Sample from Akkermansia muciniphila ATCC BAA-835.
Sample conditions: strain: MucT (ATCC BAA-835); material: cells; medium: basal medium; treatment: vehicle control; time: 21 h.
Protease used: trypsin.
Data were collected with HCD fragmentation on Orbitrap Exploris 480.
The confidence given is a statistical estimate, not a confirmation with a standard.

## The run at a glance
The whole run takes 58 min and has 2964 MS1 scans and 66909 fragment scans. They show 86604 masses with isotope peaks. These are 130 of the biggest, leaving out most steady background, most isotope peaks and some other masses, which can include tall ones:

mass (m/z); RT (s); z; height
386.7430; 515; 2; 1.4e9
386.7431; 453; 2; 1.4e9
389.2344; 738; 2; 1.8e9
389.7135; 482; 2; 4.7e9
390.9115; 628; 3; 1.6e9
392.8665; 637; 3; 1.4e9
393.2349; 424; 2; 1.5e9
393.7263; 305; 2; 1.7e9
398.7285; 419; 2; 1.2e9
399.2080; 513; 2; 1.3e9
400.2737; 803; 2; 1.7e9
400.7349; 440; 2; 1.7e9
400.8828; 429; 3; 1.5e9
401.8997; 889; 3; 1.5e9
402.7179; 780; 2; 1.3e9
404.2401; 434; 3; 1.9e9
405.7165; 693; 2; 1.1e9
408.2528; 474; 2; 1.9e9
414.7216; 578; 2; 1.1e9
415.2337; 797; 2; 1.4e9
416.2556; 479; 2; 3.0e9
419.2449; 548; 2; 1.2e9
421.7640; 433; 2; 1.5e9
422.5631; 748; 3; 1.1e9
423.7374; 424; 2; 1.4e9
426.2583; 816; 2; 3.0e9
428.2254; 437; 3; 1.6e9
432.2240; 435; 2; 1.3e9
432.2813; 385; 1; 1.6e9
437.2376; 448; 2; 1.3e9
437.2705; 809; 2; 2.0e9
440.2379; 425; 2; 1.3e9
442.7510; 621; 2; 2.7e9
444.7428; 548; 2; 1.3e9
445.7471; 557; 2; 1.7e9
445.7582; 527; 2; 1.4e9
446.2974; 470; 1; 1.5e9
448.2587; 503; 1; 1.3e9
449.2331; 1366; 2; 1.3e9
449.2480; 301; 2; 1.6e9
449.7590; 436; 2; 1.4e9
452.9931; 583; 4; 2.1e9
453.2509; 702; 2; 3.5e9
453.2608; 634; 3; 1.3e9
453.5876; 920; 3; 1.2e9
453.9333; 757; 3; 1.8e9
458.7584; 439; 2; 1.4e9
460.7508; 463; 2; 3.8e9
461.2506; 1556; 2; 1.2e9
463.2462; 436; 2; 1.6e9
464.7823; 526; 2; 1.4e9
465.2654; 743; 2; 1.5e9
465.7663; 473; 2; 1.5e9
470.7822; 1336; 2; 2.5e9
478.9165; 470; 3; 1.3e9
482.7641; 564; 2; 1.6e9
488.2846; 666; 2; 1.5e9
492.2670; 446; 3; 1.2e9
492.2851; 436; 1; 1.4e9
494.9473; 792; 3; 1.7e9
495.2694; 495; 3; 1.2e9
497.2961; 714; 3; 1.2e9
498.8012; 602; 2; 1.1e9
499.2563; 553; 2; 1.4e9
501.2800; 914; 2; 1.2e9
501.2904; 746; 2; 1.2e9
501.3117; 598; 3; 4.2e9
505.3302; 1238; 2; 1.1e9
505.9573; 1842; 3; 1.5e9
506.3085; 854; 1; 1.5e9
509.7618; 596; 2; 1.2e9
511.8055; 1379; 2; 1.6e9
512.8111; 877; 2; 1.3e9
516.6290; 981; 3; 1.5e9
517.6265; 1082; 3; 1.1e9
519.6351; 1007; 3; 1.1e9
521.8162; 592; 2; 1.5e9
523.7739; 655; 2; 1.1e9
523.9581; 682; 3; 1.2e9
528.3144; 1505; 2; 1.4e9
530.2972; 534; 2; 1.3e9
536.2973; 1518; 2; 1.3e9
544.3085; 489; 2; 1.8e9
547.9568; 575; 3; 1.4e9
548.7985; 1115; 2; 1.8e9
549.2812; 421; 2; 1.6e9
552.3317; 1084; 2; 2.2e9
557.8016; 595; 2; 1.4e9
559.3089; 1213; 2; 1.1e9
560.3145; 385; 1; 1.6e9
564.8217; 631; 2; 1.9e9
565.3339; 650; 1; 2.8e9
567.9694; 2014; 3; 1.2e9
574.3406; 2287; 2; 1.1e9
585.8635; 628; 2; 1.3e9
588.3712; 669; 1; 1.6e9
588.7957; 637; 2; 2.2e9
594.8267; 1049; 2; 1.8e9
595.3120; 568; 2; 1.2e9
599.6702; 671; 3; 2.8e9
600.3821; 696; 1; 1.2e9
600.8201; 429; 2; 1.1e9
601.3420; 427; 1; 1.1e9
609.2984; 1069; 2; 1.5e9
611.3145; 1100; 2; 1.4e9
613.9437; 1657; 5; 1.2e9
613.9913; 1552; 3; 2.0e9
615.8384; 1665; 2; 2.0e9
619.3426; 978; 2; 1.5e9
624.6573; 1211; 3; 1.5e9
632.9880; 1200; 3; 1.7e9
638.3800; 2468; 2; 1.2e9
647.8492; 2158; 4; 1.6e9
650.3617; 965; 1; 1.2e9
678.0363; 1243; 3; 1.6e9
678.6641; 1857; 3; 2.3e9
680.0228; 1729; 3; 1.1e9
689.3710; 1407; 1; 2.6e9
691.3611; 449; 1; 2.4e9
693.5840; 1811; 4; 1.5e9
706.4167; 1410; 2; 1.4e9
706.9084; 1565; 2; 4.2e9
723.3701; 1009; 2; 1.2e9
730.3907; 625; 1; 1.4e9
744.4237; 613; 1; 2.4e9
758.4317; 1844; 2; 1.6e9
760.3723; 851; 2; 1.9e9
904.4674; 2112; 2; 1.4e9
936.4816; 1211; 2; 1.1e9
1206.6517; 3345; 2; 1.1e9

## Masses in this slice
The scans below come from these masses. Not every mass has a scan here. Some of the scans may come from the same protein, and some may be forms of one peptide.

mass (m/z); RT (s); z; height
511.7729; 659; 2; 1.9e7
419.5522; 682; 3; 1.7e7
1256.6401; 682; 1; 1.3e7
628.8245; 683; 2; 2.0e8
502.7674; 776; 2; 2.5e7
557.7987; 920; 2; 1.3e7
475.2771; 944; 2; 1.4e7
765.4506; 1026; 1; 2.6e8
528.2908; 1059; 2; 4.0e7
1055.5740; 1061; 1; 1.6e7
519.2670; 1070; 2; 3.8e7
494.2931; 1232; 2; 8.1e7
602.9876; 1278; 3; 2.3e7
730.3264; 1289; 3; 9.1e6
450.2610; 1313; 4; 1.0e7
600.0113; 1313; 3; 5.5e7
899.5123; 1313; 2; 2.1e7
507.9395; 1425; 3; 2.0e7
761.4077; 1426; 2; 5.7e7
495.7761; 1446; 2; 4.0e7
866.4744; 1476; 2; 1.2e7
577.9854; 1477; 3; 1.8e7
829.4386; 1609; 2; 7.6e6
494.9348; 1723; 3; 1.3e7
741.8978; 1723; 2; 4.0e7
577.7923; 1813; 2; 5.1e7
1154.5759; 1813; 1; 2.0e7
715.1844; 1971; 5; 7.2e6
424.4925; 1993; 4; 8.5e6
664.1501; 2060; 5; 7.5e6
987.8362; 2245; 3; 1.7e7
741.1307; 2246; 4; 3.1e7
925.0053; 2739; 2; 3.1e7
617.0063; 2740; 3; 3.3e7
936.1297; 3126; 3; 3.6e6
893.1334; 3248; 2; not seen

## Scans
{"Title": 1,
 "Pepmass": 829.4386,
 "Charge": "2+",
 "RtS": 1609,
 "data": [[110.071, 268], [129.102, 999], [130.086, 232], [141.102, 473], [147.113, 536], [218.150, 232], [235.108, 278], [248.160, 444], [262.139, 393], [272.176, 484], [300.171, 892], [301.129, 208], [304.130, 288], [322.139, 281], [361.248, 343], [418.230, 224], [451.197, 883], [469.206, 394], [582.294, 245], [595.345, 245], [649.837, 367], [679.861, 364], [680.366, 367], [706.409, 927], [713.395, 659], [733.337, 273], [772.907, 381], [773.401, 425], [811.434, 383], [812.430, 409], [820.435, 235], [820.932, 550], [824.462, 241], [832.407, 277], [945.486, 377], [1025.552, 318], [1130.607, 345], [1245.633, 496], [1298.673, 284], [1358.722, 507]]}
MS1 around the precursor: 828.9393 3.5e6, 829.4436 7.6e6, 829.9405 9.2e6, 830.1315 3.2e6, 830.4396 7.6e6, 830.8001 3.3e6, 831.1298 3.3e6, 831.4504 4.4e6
Peak identities: 129.102 y1-H2O, 300.171 b2, 713.395 b6, 820.932 prec-NH3++, 147.113 y1, 1358.722 y12, 1245.633 y11, 272.176 a2, 773.401 y13++ M+1, 772.907 y13++, 945.486 y8, 680.366 y12++ M+1, 679.861 y12++, 1130.607 y10, 832.407 y7, 733.337 y6, 820.435 prec-H2O++, 130.086 y1-NH3, 218.150 y2
First choice: IWLDGKLVEQEEAK (0.90)

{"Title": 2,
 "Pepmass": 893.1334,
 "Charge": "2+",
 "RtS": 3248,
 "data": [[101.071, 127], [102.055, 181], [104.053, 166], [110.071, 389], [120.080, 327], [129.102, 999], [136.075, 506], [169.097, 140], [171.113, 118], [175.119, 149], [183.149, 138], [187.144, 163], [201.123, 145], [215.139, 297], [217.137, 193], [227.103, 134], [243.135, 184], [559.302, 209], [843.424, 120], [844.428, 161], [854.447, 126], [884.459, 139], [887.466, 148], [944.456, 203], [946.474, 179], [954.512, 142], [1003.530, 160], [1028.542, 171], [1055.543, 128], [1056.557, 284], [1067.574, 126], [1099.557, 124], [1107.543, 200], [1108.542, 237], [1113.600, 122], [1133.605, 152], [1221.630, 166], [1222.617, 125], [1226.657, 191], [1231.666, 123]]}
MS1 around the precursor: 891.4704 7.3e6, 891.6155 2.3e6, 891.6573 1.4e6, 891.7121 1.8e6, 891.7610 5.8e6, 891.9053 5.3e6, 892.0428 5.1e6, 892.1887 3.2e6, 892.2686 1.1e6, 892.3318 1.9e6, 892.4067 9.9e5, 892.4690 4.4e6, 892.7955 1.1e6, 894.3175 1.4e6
Peak identities: none
First choice: unassigned

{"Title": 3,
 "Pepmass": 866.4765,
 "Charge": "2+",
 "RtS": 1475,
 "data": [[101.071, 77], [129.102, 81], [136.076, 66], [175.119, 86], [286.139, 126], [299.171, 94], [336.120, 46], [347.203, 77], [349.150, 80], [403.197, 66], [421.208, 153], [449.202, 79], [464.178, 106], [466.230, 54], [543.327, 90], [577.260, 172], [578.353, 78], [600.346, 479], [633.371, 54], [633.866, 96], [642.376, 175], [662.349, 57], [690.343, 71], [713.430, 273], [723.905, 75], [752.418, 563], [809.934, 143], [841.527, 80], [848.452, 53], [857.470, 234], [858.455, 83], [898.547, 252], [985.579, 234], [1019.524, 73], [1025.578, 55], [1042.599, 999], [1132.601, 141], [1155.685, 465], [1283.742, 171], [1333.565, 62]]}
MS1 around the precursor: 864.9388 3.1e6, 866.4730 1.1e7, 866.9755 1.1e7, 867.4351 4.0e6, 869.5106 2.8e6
Peak identities: 1042.599 y11, 752.418 y15++, 600.346 y6, 1155.685 y12, 713.430 y7, 898.547 y9, 985.579 y10, 857.470 prec-H2O++, 642.376 y13++, 577.260 b5, 1283.742 y13, 421.208 a4, 809.934 y16++, 1132.601 b11, 286.139 b3, 464.178 int. DGYQ, 633.866 y13-NH3++, 299.171 int. QLG, 543.327 y5, 175.119 y1, 841.527 y8, 349.150 int. GYQ, 449.202 b4, 347.203 y3, 101.071 imm(Q), 723.905 y14++, 1019.524 b10, 690.343 b6, 136.076 imm(Y), 662.349 a6, 1025.578 y11-NH3, 633.371 y13-H2O++, 336.120 int. DGY
First choice: LDGYQLGSGKIGPVTAR (0.99)

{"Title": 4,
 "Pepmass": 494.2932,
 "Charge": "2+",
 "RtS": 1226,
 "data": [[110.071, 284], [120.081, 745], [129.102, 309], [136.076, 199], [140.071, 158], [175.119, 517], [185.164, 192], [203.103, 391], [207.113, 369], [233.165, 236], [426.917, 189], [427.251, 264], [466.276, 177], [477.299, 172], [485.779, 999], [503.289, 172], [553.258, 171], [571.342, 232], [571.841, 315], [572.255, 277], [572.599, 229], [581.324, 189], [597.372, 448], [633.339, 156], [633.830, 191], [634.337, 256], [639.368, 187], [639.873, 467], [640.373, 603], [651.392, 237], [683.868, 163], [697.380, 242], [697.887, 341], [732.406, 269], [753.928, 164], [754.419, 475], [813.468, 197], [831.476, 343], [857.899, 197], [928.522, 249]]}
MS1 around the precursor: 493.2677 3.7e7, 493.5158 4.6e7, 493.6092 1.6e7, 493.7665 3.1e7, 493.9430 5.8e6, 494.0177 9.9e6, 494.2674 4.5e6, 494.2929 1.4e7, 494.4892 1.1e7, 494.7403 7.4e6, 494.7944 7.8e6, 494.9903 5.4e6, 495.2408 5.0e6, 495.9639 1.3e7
Peak identities: 485.779 prec-NH3++, 175.119 y1, 597.372 b5, 831.476 y7, 732.406 y6, 813.468 b7, 633.339 y5
First choice: RVVLEICR (0.99)

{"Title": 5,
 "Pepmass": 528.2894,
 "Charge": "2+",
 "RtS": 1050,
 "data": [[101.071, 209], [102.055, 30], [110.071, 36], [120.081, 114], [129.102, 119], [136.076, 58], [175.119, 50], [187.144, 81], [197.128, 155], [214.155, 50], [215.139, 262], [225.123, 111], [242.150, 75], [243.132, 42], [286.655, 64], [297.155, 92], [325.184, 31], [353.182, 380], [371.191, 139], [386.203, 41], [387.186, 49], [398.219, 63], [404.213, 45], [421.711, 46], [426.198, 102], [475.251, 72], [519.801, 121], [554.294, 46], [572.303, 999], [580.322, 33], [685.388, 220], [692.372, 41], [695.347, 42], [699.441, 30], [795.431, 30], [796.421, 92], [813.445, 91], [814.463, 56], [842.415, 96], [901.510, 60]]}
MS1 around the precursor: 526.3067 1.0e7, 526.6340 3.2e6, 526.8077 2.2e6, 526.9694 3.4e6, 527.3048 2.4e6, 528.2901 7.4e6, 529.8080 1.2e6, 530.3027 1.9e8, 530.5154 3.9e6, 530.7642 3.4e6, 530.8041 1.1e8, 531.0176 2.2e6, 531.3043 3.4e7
Peak identities: 572.303 y5, 353.182 b3-H2O, 215.139 a2, 685.388 y6, 101.071 imm(Q), 371.191 b3, 129.102 y1-H2O, 225.123 b2-H2O, 426.198 int. PAQE, 796.421 y7-NH3, 297.155 int. PAQ, 813.445 y7, 242.150 int. LQ, 475.251 y4, 286.655 y5++, 398.219 y7-H2O++, 214.155 int. LQ-CO, 387.186 y3-NH3, 554.294 y5-H2O, 404.213 y3, 243.132 b2, 386.203 y3-H2O, 102.055 a1, 795.431 y7-H2O
First choice: ELQIPAQEK (0.99)

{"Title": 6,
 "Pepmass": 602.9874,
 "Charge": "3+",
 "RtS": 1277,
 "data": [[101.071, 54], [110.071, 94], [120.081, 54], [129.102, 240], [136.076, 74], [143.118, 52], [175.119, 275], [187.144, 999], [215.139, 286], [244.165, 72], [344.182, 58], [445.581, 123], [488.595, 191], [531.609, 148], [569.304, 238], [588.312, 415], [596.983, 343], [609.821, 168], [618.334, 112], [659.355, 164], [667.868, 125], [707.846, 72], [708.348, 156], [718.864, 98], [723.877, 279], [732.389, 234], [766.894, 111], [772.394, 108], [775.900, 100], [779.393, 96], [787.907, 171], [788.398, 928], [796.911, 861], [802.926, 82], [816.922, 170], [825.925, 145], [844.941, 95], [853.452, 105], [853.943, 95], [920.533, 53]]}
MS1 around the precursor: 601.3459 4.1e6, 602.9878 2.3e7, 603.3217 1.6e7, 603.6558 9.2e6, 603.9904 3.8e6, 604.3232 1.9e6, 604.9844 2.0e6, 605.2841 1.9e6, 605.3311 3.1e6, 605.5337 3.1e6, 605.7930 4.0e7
Peak identities: 187.144 a2, 788.398 y13-NH3++, 796.911 y13++, 596.983 prec-H2O+++, 215.139 b2, 723.877 y12-NH3++, 175.119 y1, 569.304 y14+++, 732.389 y12++, 488.595 y12+++, 787.907 y13-H2O++, 816.922 b14++, 609.821 y10-NH3++, 659.355 y11-NH3++, 531.609 y13+++, 667.868 y11++, 618.334 y10++, 853.452 y14++, 844.941 y14-NH3++, 344.182 b3, 101.071 imm(Q), 120.081 imm(F)
First choice: TLEEVGRQFSVTRER (0.90)

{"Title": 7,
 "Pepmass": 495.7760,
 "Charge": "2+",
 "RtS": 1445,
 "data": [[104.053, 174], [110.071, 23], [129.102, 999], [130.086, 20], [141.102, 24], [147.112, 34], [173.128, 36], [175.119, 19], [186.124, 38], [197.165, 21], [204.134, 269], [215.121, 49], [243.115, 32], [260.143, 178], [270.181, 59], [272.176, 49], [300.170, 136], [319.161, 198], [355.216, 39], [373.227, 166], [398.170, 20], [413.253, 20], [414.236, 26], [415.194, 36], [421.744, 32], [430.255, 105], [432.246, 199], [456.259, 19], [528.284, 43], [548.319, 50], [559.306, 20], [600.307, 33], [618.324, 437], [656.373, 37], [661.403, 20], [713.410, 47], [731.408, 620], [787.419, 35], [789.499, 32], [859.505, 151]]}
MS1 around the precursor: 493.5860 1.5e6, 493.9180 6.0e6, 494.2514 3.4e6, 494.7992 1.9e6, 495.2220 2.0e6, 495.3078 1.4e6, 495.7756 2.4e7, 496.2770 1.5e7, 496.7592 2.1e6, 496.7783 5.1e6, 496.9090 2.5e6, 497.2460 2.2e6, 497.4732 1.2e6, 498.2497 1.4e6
Peak identities: 129.102 y1-H2O, 731.408 y6, 618.324 y5, 204.134 y2, 432.246 y4, 319.161 y3, 260.143 b2, 104.053 imm(M), 373.227 b3, 859.505 y7, 300.170 int. IW, 430.255 y7++, 272.176 int. IW-CO, 528.284 int. IWLD, 355.216 b3-H2O, 186.124 y2-H2O, 787.419 b6, 147.112 y1, 600.307 y5-H2O, 243.115 b2-NH3, 421.744 y7-NH3++, 414.236 y4-H2O, 413.253 int. IWL, 130.086 y1-NH3, 559.306 b4
First choice: MKIWLDGK (0.99)

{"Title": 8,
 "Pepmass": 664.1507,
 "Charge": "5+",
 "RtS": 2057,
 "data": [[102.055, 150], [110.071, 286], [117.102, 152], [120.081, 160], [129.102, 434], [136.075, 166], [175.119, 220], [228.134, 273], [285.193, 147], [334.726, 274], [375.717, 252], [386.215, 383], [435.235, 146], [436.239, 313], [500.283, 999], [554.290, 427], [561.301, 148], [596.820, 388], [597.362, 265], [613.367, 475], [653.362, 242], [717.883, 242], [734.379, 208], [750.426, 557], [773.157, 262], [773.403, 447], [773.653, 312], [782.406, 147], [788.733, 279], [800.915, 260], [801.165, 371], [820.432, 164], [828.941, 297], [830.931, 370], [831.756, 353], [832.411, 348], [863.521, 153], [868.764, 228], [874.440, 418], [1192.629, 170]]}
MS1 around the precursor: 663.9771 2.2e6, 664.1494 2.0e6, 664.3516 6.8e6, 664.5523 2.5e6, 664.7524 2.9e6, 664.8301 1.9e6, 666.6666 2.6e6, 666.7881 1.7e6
Peak identities: 500.283 y4, 750.426 y6, 613.367 y5, 773.403 y13-H2O++, 554.290 y14+++, 874.440 y22+++, 596.820 y10++, 830.931 y14++, 828.941 b14++, 110.071 imm(H), 788.733 y20+++, 228.134 b2, 375.717 y6++, 653.362 y11++, 717.883 y12++, 175.119 y1, 734.379 y19+++, 1192.629 y10, 136.075 imm(Y), 820.432 b14-NH3++, 102.055 imm(E), 561.301 y9++, 782.406 y13++
First choice: VQKQLVQEYGREPTPEEIAEEIHLPVER (0.99)

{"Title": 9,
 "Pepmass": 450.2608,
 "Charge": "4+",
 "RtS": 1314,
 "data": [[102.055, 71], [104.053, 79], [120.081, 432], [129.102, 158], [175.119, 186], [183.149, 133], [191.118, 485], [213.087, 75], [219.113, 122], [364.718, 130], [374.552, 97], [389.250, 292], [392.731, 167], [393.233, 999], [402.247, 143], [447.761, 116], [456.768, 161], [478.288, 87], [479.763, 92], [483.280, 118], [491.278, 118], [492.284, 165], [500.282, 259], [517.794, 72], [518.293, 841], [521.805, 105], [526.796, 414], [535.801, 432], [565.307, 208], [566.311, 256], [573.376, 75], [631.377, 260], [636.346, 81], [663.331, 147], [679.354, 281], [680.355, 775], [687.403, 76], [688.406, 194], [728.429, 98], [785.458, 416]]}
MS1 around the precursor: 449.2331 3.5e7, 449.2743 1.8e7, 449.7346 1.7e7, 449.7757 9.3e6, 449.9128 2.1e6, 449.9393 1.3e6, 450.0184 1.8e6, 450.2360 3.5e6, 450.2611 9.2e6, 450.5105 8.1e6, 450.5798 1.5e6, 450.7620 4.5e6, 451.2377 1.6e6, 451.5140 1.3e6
Peak identities: 518.293 y4, 535.801 b11++, 526.796 b11-H2O++, 389.250 y3, 631.377 y5, 500.282 y4-H2O, 175.119 y1, 492.284 b10++, 456.768 b9++, 364.718 y6++, 483.280 b10-H2O++, 447.761 b9-H2O++, 728.429 y6, 102.055 imm(E)
First choice: LRDKLGAASASPLETLR (0.90)

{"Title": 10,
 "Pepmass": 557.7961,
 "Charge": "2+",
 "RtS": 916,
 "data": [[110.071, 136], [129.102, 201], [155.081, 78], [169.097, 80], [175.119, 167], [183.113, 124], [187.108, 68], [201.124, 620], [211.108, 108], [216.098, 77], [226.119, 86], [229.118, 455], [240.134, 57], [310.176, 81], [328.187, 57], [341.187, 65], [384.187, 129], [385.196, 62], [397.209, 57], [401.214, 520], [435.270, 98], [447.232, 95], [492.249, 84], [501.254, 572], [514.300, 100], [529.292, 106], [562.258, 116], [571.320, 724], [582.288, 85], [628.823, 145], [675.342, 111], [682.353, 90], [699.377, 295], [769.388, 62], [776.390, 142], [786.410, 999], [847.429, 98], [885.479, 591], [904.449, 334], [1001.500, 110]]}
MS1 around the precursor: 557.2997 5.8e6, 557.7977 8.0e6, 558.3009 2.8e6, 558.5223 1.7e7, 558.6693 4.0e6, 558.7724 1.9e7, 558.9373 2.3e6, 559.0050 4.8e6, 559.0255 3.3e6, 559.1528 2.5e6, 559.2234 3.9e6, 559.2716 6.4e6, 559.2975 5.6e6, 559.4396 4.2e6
Peak identities: 501.254 y10++, 904.449 y9, 175.119 y1, 776.390 y7, 562.258 y5, 675.342 y6, 1001.500 y10, 847.429 y8, 447.232 y4, 226.119 int. PGA, 492.249 y10-H2O++
First choice: IPGATLDSANR (0.99)
Probably co-isolated: EVVSQGLPER, charge 2, m/z 557.30; its peaks: 229.118 b2, 328.187 b3, 401.214 y3, 514.300 y4, 571.320 y5, 699.377 y6, 786.410 y7, 885.479 y8

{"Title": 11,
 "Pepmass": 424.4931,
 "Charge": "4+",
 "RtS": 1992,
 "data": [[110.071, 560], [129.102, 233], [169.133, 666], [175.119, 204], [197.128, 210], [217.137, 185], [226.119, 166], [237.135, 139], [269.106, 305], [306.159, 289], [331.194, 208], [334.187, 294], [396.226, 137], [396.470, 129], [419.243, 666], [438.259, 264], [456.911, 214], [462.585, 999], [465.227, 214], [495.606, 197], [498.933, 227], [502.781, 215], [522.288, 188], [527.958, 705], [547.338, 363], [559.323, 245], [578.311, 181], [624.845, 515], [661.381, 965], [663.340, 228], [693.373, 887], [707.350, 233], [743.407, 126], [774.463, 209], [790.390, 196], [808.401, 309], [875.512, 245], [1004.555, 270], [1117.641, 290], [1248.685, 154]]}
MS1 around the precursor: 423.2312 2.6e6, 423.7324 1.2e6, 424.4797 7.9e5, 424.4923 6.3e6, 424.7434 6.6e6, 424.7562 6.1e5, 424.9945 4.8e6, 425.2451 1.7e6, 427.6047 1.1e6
Peak identities: 462.585 y11+++, 661.381 y5, 693.373 y11++, 527.958 y13+++, 169.133 int. PV-CO, 419.243 y3, 110.071 imm(H), 624.845 y10++, 547.338 y4, 269.106 int. HM, 334.187 int. PVH, 1117.641 y9, 306.159 y2, 1004.555 y8, 438.259 y7++, 875.512 y7, 559.323 y9++, 707.350 int. PVHMIE, 502.781 y8++, 465.227 int. PVHM, 197.128 int. PV, 774.463 y6, 331.194 y5++, 175.119 y1, 495.606 y12+++, 578.311 b5, 1248.685 y10, 237.135 int. VH
First choice: IPVHMIETINKLMR (0.99)

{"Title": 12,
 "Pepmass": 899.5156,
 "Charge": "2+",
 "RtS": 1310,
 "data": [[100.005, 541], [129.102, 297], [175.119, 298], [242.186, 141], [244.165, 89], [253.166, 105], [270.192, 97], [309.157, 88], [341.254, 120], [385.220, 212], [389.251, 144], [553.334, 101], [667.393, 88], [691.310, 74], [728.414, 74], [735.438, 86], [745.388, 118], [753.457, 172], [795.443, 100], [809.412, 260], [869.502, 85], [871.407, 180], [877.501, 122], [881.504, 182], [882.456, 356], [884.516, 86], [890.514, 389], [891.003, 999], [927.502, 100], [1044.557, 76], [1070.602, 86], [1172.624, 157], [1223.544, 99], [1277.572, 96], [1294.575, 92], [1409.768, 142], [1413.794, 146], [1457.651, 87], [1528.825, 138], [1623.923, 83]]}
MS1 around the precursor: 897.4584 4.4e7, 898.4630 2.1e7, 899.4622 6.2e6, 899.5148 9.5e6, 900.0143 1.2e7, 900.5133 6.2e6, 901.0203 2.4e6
Peak identities: 891.003 prec-NH3++, 890.514 prec-H2O++, 175.119 y1, 385.220 b3, 1172.624 y12, 1413.794 y14, 389.251 y3, 1409.768 b14, 242.186 int. KL, 1528.825 y15, 253.166 b2-NH3, 270.192 b2, 1070.602 b11, 1623.923 b16, 1044.557 y10
First choice: LRDKLGAASASPLETLR (0.90)

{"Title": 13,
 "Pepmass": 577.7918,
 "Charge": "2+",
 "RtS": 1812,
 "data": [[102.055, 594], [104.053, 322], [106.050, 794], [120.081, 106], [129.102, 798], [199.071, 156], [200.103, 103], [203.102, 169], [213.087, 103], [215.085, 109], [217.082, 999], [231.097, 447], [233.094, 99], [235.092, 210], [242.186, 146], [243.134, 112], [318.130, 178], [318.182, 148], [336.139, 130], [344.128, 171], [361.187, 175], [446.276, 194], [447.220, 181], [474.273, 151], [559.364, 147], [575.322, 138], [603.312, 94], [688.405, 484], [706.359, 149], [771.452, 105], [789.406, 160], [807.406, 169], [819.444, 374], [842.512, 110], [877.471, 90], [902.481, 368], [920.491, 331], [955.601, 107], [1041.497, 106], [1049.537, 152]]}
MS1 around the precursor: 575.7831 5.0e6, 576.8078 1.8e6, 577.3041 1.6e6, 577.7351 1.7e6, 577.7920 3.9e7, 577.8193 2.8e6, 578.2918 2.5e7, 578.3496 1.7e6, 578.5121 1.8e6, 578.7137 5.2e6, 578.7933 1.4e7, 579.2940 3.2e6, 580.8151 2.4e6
Peak identities: 217.082 y2-H2O, 106.050 y1, 102.055 imm(E), 688.405 b6, 231.097 int. TE, 819.444 b7, 902.481 b8-H2O, 920.491 b8, 104.053 imm(M), 235.092 y2, 446.276 b4, 318.130 y3-H2O, 203.102 int. TE-CO, 1049.537 b9, 318.182 int. GFL, 559.364 b5, 242.186 b2, 336.139 y3, 243.134 int. LE, 215.085 int. MT-H2O, 120.081 imm(F), 1041.497 y9, 213.087 int. TE-H2O, 233.094 int. MT
First choice: IKGFLEMTES (0.99)

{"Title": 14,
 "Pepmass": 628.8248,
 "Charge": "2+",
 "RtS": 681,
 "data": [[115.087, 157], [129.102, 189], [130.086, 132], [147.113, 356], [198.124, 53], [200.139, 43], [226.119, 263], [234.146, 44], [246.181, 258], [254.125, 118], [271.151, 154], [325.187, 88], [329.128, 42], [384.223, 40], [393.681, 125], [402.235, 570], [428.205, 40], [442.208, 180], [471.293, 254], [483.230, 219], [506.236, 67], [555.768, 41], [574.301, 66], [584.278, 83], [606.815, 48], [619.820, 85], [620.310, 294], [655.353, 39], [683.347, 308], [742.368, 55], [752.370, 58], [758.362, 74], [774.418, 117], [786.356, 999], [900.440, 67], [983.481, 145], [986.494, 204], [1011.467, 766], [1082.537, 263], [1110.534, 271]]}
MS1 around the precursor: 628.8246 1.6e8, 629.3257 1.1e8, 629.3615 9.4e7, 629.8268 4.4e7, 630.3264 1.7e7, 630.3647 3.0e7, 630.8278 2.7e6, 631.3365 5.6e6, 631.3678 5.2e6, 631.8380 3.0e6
Peak identities: 786.356 b7, 1011.467 b9, 147.113 y1, 683.347 b6, 620.310 prec-NH3++, 1110.534 b10, 1082.537 a10, 226.119 int. PQ, 246.181 y2, 471.293 y4, 483.230 b4, 986.494 y9, 129.102 y1-H2O, 442.208 b8++, 271.151 b2, 130.086 y1-NH3, 393.681 b7++, 254.125 b2-NH3, 774.418 y7, 325.187 int. PQV, 619.820 prec-H2O++, 584.278 b5, 758.362 a7, 506.236 b9++, 574.301 y5, 198.124 int. PQ-CO, 329.128 int. CPQ, 555.768 b10++, 655.353 a6
First choice: NRPDTVCPQVK (0.99)

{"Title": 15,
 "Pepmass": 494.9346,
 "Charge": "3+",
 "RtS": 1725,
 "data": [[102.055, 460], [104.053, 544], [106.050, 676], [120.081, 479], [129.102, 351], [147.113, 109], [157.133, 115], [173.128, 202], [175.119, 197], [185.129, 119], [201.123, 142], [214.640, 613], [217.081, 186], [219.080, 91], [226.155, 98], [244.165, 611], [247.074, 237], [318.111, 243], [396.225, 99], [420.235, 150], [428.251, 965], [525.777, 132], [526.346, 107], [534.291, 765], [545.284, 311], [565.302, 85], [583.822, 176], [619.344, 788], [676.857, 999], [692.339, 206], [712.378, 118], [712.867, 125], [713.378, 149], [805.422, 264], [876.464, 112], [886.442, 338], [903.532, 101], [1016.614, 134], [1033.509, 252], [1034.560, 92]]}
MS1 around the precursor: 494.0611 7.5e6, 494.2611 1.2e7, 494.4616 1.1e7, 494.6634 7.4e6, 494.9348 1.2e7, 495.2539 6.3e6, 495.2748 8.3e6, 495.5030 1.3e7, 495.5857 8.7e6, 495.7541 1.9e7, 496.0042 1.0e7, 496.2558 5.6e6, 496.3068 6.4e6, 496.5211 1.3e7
Peak identities: 106.050 y1, 104.053 imm(M), 120.081 imm(F), 102.055 imm(E), 173.128 a2, 217.081 y2-H2O, 201.123 b2, 1016.614 b9
First choice: ISKIKGFLEMTES (0.90)

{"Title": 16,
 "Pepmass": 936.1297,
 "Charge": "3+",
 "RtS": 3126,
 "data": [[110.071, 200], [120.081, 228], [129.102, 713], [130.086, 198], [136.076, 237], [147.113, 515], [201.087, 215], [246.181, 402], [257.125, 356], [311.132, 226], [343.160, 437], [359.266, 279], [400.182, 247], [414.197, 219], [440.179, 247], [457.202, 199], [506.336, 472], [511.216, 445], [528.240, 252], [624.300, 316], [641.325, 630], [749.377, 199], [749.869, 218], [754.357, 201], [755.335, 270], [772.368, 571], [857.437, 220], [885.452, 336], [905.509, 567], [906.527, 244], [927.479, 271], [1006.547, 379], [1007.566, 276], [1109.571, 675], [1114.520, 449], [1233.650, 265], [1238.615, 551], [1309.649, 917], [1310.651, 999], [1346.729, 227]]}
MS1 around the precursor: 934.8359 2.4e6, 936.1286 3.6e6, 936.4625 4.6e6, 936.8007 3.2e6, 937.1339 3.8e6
Peak identities: 1310.651 y12 M+1, 1309.649 y12, 129.102 y1-H2O, 1109.571 y10, 641.325 b7, 772.368 b8, 905.509 y8, 1238.615 y11, 147.113 y1, 506.336 y4, 1114.520 b11, 511.216 b6-NH3, 246.181 y2, 1006.547 y9, 257.125 b3, 885.452 b9, 624.300 b7-NH3, 359.266 y3, 755.335 b8-NH3, 528.240 b6, 440.179 b5-NH3, 400.182 int. NDLG, 120.081 imm(F), 311.132 b4-NH3, 201.087 int. AE, 754.357 b8-H2O, 457.202 b5, 130.086 y1-NH3
First choice: QGAAEALMLNDLGNVAECTGDNIFIVK (0.99)
Probably co-isolated: DGGLAILFGNLAEEGAVVK, charge 2, m/z 937.01; its peaks: 343.160 b4, 414.197 b5, 1233.650 y12, 1346.729 y13

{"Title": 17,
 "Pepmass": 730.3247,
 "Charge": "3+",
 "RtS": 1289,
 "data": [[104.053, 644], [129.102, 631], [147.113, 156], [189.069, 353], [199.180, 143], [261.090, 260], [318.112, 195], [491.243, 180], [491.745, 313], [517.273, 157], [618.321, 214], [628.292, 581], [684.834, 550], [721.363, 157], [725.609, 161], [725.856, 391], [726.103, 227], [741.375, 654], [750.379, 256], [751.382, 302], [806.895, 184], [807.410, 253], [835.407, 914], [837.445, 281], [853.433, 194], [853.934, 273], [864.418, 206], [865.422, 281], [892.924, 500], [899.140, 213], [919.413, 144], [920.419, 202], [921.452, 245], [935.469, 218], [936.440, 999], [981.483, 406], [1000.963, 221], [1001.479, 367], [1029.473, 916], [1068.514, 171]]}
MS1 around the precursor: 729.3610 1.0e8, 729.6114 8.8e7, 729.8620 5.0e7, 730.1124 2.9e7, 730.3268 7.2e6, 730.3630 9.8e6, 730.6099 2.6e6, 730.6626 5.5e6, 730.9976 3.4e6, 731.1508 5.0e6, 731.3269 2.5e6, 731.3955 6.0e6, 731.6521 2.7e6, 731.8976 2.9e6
Peak identities: none
First choice: none found
Part of the spectrum fits: RLYTTDNPNVLRMEYKDDATAGNGAK, charge 4, m/z 729.11; its peaks: 147.113 y1, 517.273 y6, 618.321 y7, 750.379 b6, 864.418 b7, 919.413 y10

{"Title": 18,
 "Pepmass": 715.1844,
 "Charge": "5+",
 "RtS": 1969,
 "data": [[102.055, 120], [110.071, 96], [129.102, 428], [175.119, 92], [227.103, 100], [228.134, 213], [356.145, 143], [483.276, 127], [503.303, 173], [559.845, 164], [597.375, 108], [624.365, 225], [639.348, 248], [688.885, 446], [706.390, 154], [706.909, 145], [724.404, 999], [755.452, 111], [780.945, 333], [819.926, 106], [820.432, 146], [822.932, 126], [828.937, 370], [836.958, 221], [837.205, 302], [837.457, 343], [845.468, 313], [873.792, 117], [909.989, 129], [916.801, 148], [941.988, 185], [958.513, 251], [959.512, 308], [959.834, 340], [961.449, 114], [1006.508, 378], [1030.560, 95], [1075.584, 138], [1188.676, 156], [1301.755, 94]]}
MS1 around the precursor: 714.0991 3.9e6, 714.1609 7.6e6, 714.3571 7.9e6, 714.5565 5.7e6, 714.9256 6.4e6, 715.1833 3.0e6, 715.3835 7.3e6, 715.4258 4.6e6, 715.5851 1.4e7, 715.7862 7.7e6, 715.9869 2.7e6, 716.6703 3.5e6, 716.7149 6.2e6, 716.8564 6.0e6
Against scan 8, the neutral mass is about 255.17 Da heavier. Recurring here: scan 8's b2, b14++ and y1. Moved by the same mass, divided by the ion's charge: that scan's y4 to 755.452 (y6 here), y6++ to 503.303 (y8++ here), y9++ to 688.885 (y11++ here), y10++ to 724.404 (y12++ here), y11++ to 780.945 (y13++ here).
Peak identities: 724.404 y12++, 688.885 y11++, 1006.508 b17++, 828.937 b14++, 837.457 y14-NH3++ M+1, 780.945 y13++, 845.468 y14++, 958.513 y16++, 639.348 y16+++, 624.365 y10++, 836.958 y14-NH3++, 228.134 b2, 941.988 b16++, 503.303 y8++, 559.845 y9++, 916.801 y23+++, 820.432 b14-NH3++, 356.145 int. PEE, 909.989 y15++, 483.276 y12+++, 102.055 imm(E), 873.792 y22+++, 755.452 y6, 597.375 b5, 819.926 b14-H2O++, 227.103 int. EP, 110.071 imm(H), 175.119 y1
First choice: VQKQLVQEYGREPTPEEIAEEIHLPVERVR (0.99)

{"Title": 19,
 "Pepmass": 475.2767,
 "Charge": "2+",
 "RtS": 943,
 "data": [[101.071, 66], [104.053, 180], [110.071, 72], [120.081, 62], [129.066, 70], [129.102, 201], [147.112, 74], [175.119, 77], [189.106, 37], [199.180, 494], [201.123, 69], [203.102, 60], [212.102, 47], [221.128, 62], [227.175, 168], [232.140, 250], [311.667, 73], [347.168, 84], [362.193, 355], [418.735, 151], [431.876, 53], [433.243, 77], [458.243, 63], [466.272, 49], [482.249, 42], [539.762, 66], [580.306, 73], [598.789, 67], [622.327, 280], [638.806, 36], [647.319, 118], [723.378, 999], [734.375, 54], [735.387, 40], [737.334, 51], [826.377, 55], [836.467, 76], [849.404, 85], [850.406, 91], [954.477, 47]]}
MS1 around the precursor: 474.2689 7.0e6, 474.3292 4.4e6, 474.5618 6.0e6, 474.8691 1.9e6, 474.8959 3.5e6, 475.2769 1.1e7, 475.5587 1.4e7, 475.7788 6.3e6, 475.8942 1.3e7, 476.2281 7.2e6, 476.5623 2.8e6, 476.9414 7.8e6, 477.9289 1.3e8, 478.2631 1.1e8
Peak identities: 723.378 y6, 199.180 a2, 362.193 y6++, 622.327 y5, 232.140 y2, 227.175 b2, 418.735 y7++, 347.168 y3, 175.119 y1, 836.467 y7, 311.667 y5++, 120.081 imm(F), 466.272 prec-H2O++
First choice: LITFKDGR (0.99)

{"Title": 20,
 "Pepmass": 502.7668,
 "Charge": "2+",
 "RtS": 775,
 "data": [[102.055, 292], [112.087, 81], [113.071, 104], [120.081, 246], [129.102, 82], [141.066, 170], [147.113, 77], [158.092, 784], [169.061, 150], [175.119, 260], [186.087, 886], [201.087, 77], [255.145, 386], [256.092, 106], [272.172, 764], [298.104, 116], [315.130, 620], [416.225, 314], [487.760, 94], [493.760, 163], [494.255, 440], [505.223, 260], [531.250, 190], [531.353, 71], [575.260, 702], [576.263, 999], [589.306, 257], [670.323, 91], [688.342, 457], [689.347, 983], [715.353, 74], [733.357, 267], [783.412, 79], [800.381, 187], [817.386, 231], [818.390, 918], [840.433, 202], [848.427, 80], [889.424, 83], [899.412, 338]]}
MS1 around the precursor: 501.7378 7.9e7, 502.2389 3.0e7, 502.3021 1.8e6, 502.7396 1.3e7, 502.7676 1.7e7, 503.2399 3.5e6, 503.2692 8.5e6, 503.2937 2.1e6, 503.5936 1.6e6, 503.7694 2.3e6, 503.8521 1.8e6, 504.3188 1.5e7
Peak identities: 158.092 y1-NH3, 272.172 y2, 494.255 prec-NH3++, 255.145 y2-NH3, 416.225 y4, 733.357 b7, 175.119 y1, 589.306 b5, 120.081 imm(F), 840.433 y8-NH3, 531.250 y5, 493.760 prec-H2O++, 670.323 y6-NH3, 112.087 imm(R-NH3), 783.412 y7-NH3, 715.353 b7-H2O
First choice: FGLRDGSPR (0.99)
Probably co-isolated: NAEIACEPR, charge 2, m/z 501.74; its peaks: 186.087 b2, 315.130 b3, 575.260 y5, 688.342 y6, 817.386 y7

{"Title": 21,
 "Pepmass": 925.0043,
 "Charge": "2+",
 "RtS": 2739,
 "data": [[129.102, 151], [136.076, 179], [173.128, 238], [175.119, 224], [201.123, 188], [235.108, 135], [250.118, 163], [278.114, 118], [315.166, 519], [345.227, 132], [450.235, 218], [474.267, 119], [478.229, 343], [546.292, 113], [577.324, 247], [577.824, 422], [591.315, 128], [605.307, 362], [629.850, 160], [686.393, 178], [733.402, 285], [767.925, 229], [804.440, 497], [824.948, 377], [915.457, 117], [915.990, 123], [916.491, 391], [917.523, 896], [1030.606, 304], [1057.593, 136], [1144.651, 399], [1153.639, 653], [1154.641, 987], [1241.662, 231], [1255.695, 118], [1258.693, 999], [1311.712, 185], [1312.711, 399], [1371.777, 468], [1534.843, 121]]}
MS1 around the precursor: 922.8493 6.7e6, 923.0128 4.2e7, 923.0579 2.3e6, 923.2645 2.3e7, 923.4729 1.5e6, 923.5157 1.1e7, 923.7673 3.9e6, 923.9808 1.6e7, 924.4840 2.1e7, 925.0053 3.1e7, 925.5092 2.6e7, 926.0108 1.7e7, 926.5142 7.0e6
Peak identities: 1258.693 y11, 917.523 y8, 315.166 b3, 804.440 y7, 1371.777 y12, 1144.651 y10, 916.491 prec-NH3++, 824.948 y14++, 605.307 y5, 478.229 b4, 1030.606 y9, 733.402 y6, 173.128 a2, 1241.662 y11-NH3, 767.925 y13++, 175.119 y1, 450.235 a4, 201.123 b2, 136.076 imm(Y), 686.393 y12++, 250.118 int. NY-CO, 629.850 y11++, 345.227 y3, 591.315 b5, 915.990 prec-H2O++, 1534.843 y13, 474.267 y4, 278.114 int. NY, 915.457 b8-NH3
First choice: SLNYLNNILAKMEAVR (0.99)

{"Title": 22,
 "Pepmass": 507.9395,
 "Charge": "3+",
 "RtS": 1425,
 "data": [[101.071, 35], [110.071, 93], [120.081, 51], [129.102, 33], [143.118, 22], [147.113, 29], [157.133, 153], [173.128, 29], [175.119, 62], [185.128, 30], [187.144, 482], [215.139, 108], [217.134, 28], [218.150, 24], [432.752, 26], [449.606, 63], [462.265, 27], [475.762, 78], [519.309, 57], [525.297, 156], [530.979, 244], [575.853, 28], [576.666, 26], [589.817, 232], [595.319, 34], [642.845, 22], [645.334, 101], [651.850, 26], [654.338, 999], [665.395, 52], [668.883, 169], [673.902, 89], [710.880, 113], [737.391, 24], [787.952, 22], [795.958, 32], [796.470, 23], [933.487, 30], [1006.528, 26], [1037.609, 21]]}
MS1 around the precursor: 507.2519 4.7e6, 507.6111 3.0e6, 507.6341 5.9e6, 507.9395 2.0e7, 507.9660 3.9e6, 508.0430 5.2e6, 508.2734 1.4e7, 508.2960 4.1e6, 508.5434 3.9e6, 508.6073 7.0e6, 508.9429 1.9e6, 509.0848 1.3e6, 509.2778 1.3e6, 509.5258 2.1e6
Against scan 6, the neutral mass is about 285.14 Da lighter. The peaks in common include scan 6's b2 and y1. Moved by the same mass, divided by the ion's charge: scan 6's y10++ to 475.762 (y8++ here), y11++ to 525.297 (y9++ here), y12++ to 589.817 (y10++ here), y13++ to 654.338 (y11++ here), y14++ to 710.880 (y12++ here).
Peak identities: 654.338 y11++, 187.144 a2, 589.817 y10++, 525.297 y9++, 710.880 y12++, 215.139 b2, 645.334 y11-H2O++, 475.762 y8++, 175.119 y1, 120.081 imm(F), 101.071 imm(Q), 933.487 y8-NH3, 462.265 y4, 737.391 y6
First choice: TLEEVGRQFSVTR (0.99)

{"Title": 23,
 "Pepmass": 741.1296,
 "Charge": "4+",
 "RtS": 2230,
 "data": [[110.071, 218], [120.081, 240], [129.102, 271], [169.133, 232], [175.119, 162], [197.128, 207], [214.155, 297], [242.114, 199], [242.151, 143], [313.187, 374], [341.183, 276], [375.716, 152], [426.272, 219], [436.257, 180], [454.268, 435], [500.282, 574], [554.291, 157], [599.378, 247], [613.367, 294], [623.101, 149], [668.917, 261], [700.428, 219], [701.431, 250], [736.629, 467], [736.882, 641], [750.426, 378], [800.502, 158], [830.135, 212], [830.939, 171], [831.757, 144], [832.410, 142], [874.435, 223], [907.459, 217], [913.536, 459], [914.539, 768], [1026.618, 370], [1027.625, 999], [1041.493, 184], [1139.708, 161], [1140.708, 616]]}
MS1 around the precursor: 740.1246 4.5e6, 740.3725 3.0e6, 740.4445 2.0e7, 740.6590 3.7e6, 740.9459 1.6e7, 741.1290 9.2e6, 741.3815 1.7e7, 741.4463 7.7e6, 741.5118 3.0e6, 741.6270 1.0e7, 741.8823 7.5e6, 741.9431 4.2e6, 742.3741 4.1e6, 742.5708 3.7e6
Compared with scan 8, this peptide measures about 355.23 Da lighter. The peaks in common include scan 8's y1, y4, y5, y6, y6++, y14++, y14+++ and y22+++.
Peak identities: 736.882 prec-NH3++++, 500.282 y4, 736.629 prec-H2O++++, 750.426 y6, 214.155 a2, 613.367 y5, 874.435 y22+++, 110.071 imm(H), 907.459 y23+++, 1041.493 b18-NH3++, 830.939 y14++, 175.119 y1, 554.291 y14+++, 375.716 y6++, 831.757 y21+++, 242.151 b2
First choice: QLVQEYGREPTPEEIAEEIHLPVER (0.90)
Probably co-isolated: SGPVLINVTPELLK, charge 2, m/z 740.44; its peaks: 242.114 b3, 341.183 b4, 454.268 b5, 599.378 y5, 700.428 y6, 913.536 y8, 1026.618 y9, 1139.708 y10

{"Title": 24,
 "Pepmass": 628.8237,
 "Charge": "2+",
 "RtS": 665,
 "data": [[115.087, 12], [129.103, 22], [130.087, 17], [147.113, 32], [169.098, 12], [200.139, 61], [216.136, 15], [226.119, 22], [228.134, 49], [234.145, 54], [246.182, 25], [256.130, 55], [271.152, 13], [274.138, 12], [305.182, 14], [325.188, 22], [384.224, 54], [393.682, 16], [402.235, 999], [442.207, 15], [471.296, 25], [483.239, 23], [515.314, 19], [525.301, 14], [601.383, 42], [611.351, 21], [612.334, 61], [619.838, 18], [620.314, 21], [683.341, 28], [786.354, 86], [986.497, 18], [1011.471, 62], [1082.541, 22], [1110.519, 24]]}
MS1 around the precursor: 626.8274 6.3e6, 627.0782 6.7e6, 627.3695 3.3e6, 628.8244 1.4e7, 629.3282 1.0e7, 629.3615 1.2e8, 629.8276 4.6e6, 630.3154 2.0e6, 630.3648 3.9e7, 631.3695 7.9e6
The same precursor as scan 14 and at about the same time. The peaks in common include scan 14's b7++, b8++, b9, b10, y1, y2, y4 and y9.
Peak identities: 786.354 b7, 1011.471 b9, 147.113 y1, 683.341 b6, 471.296 y4, 246.182 y2, 1110.519 b10, 483.239 b4, 325.188 int. PQV, 129.103 y1-H2O, 1082.541 a10, 620.314 prec-NH3++, 986.497 y9, 130.087 y1-NH3, 393.682 b7++, 442.207 b8++, 271.152 b2
First choice: NRPDTVCPQVK (0.99)

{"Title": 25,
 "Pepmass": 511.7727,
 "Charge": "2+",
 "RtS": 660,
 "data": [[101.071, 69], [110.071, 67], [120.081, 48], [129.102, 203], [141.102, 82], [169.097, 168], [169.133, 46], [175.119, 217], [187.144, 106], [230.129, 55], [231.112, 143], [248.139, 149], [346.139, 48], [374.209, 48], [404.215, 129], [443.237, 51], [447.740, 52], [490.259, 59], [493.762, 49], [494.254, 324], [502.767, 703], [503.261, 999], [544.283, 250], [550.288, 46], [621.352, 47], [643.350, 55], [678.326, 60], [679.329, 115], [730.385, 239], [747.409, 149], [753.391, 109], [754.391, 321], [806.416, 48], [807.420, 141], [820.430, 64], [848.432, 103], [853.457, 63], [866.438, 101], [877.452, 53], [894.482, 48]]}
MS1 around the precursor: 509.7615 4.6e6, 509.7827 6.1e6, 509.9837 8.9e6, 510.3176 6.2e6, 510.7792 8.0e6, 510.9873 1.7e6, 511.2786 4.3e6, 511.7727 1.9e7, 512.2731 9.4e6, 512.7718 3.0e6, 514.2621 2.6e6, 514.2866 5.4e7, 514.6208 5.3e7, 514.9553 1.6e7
Peak identities: 503.261 prec-NH3++, 502.767 prec-H2O++, 544.283 y4-NH3, 730.385 y6-NH3, 175.119 y1, 747.409 y6, 248.139 a2, 848.432 b7, 101.071 a1, 820.430 a7, 643.350 y5-NH3, 877.452 y7-NH3, 447.740 y7++, 443.237 y3-NH3, 120.081 imm(F), 374.209 y6++, 894.482 y7, 346.139 b3-NH3
First choice: QFSVTRER (0.90)

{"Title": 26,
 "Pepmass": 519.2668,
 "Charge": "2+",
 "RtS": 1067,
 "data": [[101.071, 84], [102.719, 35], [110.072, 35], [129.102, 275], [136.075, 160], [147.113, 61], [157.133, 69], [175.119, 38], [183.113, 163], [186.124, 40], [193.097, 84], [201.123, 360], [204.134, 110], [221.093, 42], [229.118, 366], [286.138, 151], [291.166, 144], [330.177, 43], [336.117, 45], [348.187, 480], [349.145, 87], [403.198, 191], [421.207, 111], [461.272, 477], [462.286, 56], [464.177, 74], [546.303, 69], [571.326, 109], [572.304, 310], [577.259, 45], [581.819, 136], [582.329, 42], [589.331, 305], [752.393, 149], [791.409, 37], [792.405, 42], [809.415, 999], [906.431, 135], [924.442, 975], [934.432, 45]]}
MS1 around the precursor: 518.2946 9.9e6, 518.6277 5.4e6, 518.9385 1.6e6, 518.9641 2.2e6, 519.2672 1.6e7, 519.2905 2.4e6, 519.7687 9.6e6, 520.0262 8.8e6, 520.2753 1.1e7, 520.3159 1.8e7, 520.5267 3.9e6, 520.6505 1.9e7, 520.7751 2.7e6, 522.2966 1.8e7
Relative to scan 3, the neutral mass is about 694.42 Da lighter. Recurring here: scan 3's b3 and b5. Shifted by that mass: scan 3's y8 to 147.113 (y1 here), y9 to 204.134 (y2 here), y10 to 291.166 (y3 here), y11 to 348.187 (y4 here), y12 to 461.272 (y5 here).
Peak identities: 809.415 y8, 924.442 y9, 348.187 y4, 461.272 y5, 229.118 b2, 201.123 a2, 572.304 y6-NH3, 589.331 y6, 129.102 y1-H2O, 136.075 imm(Y), 286.138 b3, 752.393 y7, 291.166 y3, 906.431 y9-H2O, 204.134 y2, 101.071 imm(Q), 193.097 int. GY-CO, 464.177 int. DGYQ, 147.113 y1, 577.259 b5, 336.117 int. DGY, 330.177 y4-H2O, 221.093 int. GY, 186.124 y2-H2O, 791.409 y8-H2O
First choice: LDGYQLGSGK (0.99)

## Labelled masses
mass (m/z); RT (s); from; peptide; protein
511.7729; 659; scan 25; QFSVTRER; sigA
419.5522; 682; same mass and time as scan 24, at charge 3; NRPDTVCPQVK; ilvE
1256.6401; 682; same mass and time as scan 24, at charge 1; NRPDTVCPQVK; ilvE
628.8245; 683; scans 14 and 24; NRPDTVCPQVK; ilvE
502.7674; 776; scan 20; FGLRDGSPR; sigA
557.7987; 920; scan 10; IPGATLDSANR; Two component transcriptional regulator, winged helix family (B2UMJ0)
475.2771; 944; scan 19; LITFKDGR; Two component transcriptional regulator, winged helix family (B2UMJ0)
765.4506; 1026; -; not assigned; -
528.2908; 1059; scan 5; ELQIPAQEK; ilvE
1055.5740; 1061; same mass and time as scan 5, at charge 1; ELQIPAQEK; ilvE
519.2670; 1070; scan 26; LDGYQLGSGK; ilvE
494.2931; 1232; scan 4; RVVLEICR; ilvE
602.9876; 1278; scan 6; TLEEVGRQFSVTRER; sigA
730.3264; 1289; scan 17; not assigned; -
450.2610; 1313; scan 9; LRDKLGAASASPLETLR; Two component transcriptional regulator, winged helix family (B2UMJ0)
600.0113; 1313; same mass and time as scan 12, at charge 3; LRDKLGAASASPLETLR; Two component transcriptional regulator, winged helix family (B2UMJ0)
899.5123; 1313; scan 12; LRDKLGAASASPLETLR; Two component transcriptional regulator, winged helix family (B2UMJ0)
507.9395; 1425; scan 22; TLEEVGRQFSVTR; sigA
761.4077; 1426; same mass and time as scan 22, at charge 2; TLEEVGRQFSVTR; sigA
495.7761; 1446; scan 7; MKIWLDGK; ilvE
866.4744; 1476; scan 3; LDGYQLGSGKIGPVTAR; ilvE
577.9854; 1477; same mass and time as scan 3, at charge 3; LDGYQLGSGKIGPVTAR; ilvE
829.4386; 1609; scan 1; IWLDGKLVEQEEAK; ilvE
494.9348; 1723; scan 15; ISKIKGFLEMTES; sigA
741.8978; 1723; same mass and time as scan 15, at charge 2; ISKIKGFLEMTES; sigA
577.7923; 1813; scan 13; IKGFLEMTES; sigA
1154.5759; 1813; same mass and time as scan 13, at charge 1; IKGFLEMTES; sigA
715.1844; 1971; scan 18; VQKQLVQEYGREPTPEEIAEEIHLPVERVR; sigA
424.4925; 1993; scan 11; IPVHMIETINKLMR; sigA
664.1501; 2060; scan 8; VQKQLVQEYGREPTPEEIAEEIHLPVER; sigA
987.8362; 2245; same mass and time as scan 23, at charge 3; QLVQEYGREPTPEEIAEEIHLPVER; sigA
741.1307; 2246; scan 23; QLVQEYGREPTPEEIAEEIHLPVER; sigA
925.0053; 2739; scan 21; SLNYLNNILAKMEAVR; ilvE
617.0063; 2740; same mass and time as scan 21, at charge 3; SLNYLNNILAKMEAVR; ilvE
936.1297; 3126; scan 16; QGAAEALMLNDLGNVAECTGDNIFIVK; ilvE
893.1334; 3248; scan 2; not assigned; -

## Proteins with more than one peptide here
- Scans 1, 3, 4, 5, 7, 14, 16, 21, 24 and 26: 9 peptides of Branched-chain-amino-acid aminotransferase (ilvE, B2UQ25). These scans cover residues 1-16, 139-192, 212-228 and 256-272 of its 288 residues.
- Scans 6, 8, 11, 13, 15, 18, 20, 22, 23 and 25: 10 peptides of RNA polymerase sigma factor SigA (sigA, B2UM02). These scans cover residues 524-567, 635-658 and 676-688 of its 688 residues.
- Scans 9, 10, 12 and 19: 3 peptides of Two component transcriptional regulator, winged helix family (Amuc_1728, B2UMJ0). These scans cover residues 136-154 and 206-222 of its 234 residues.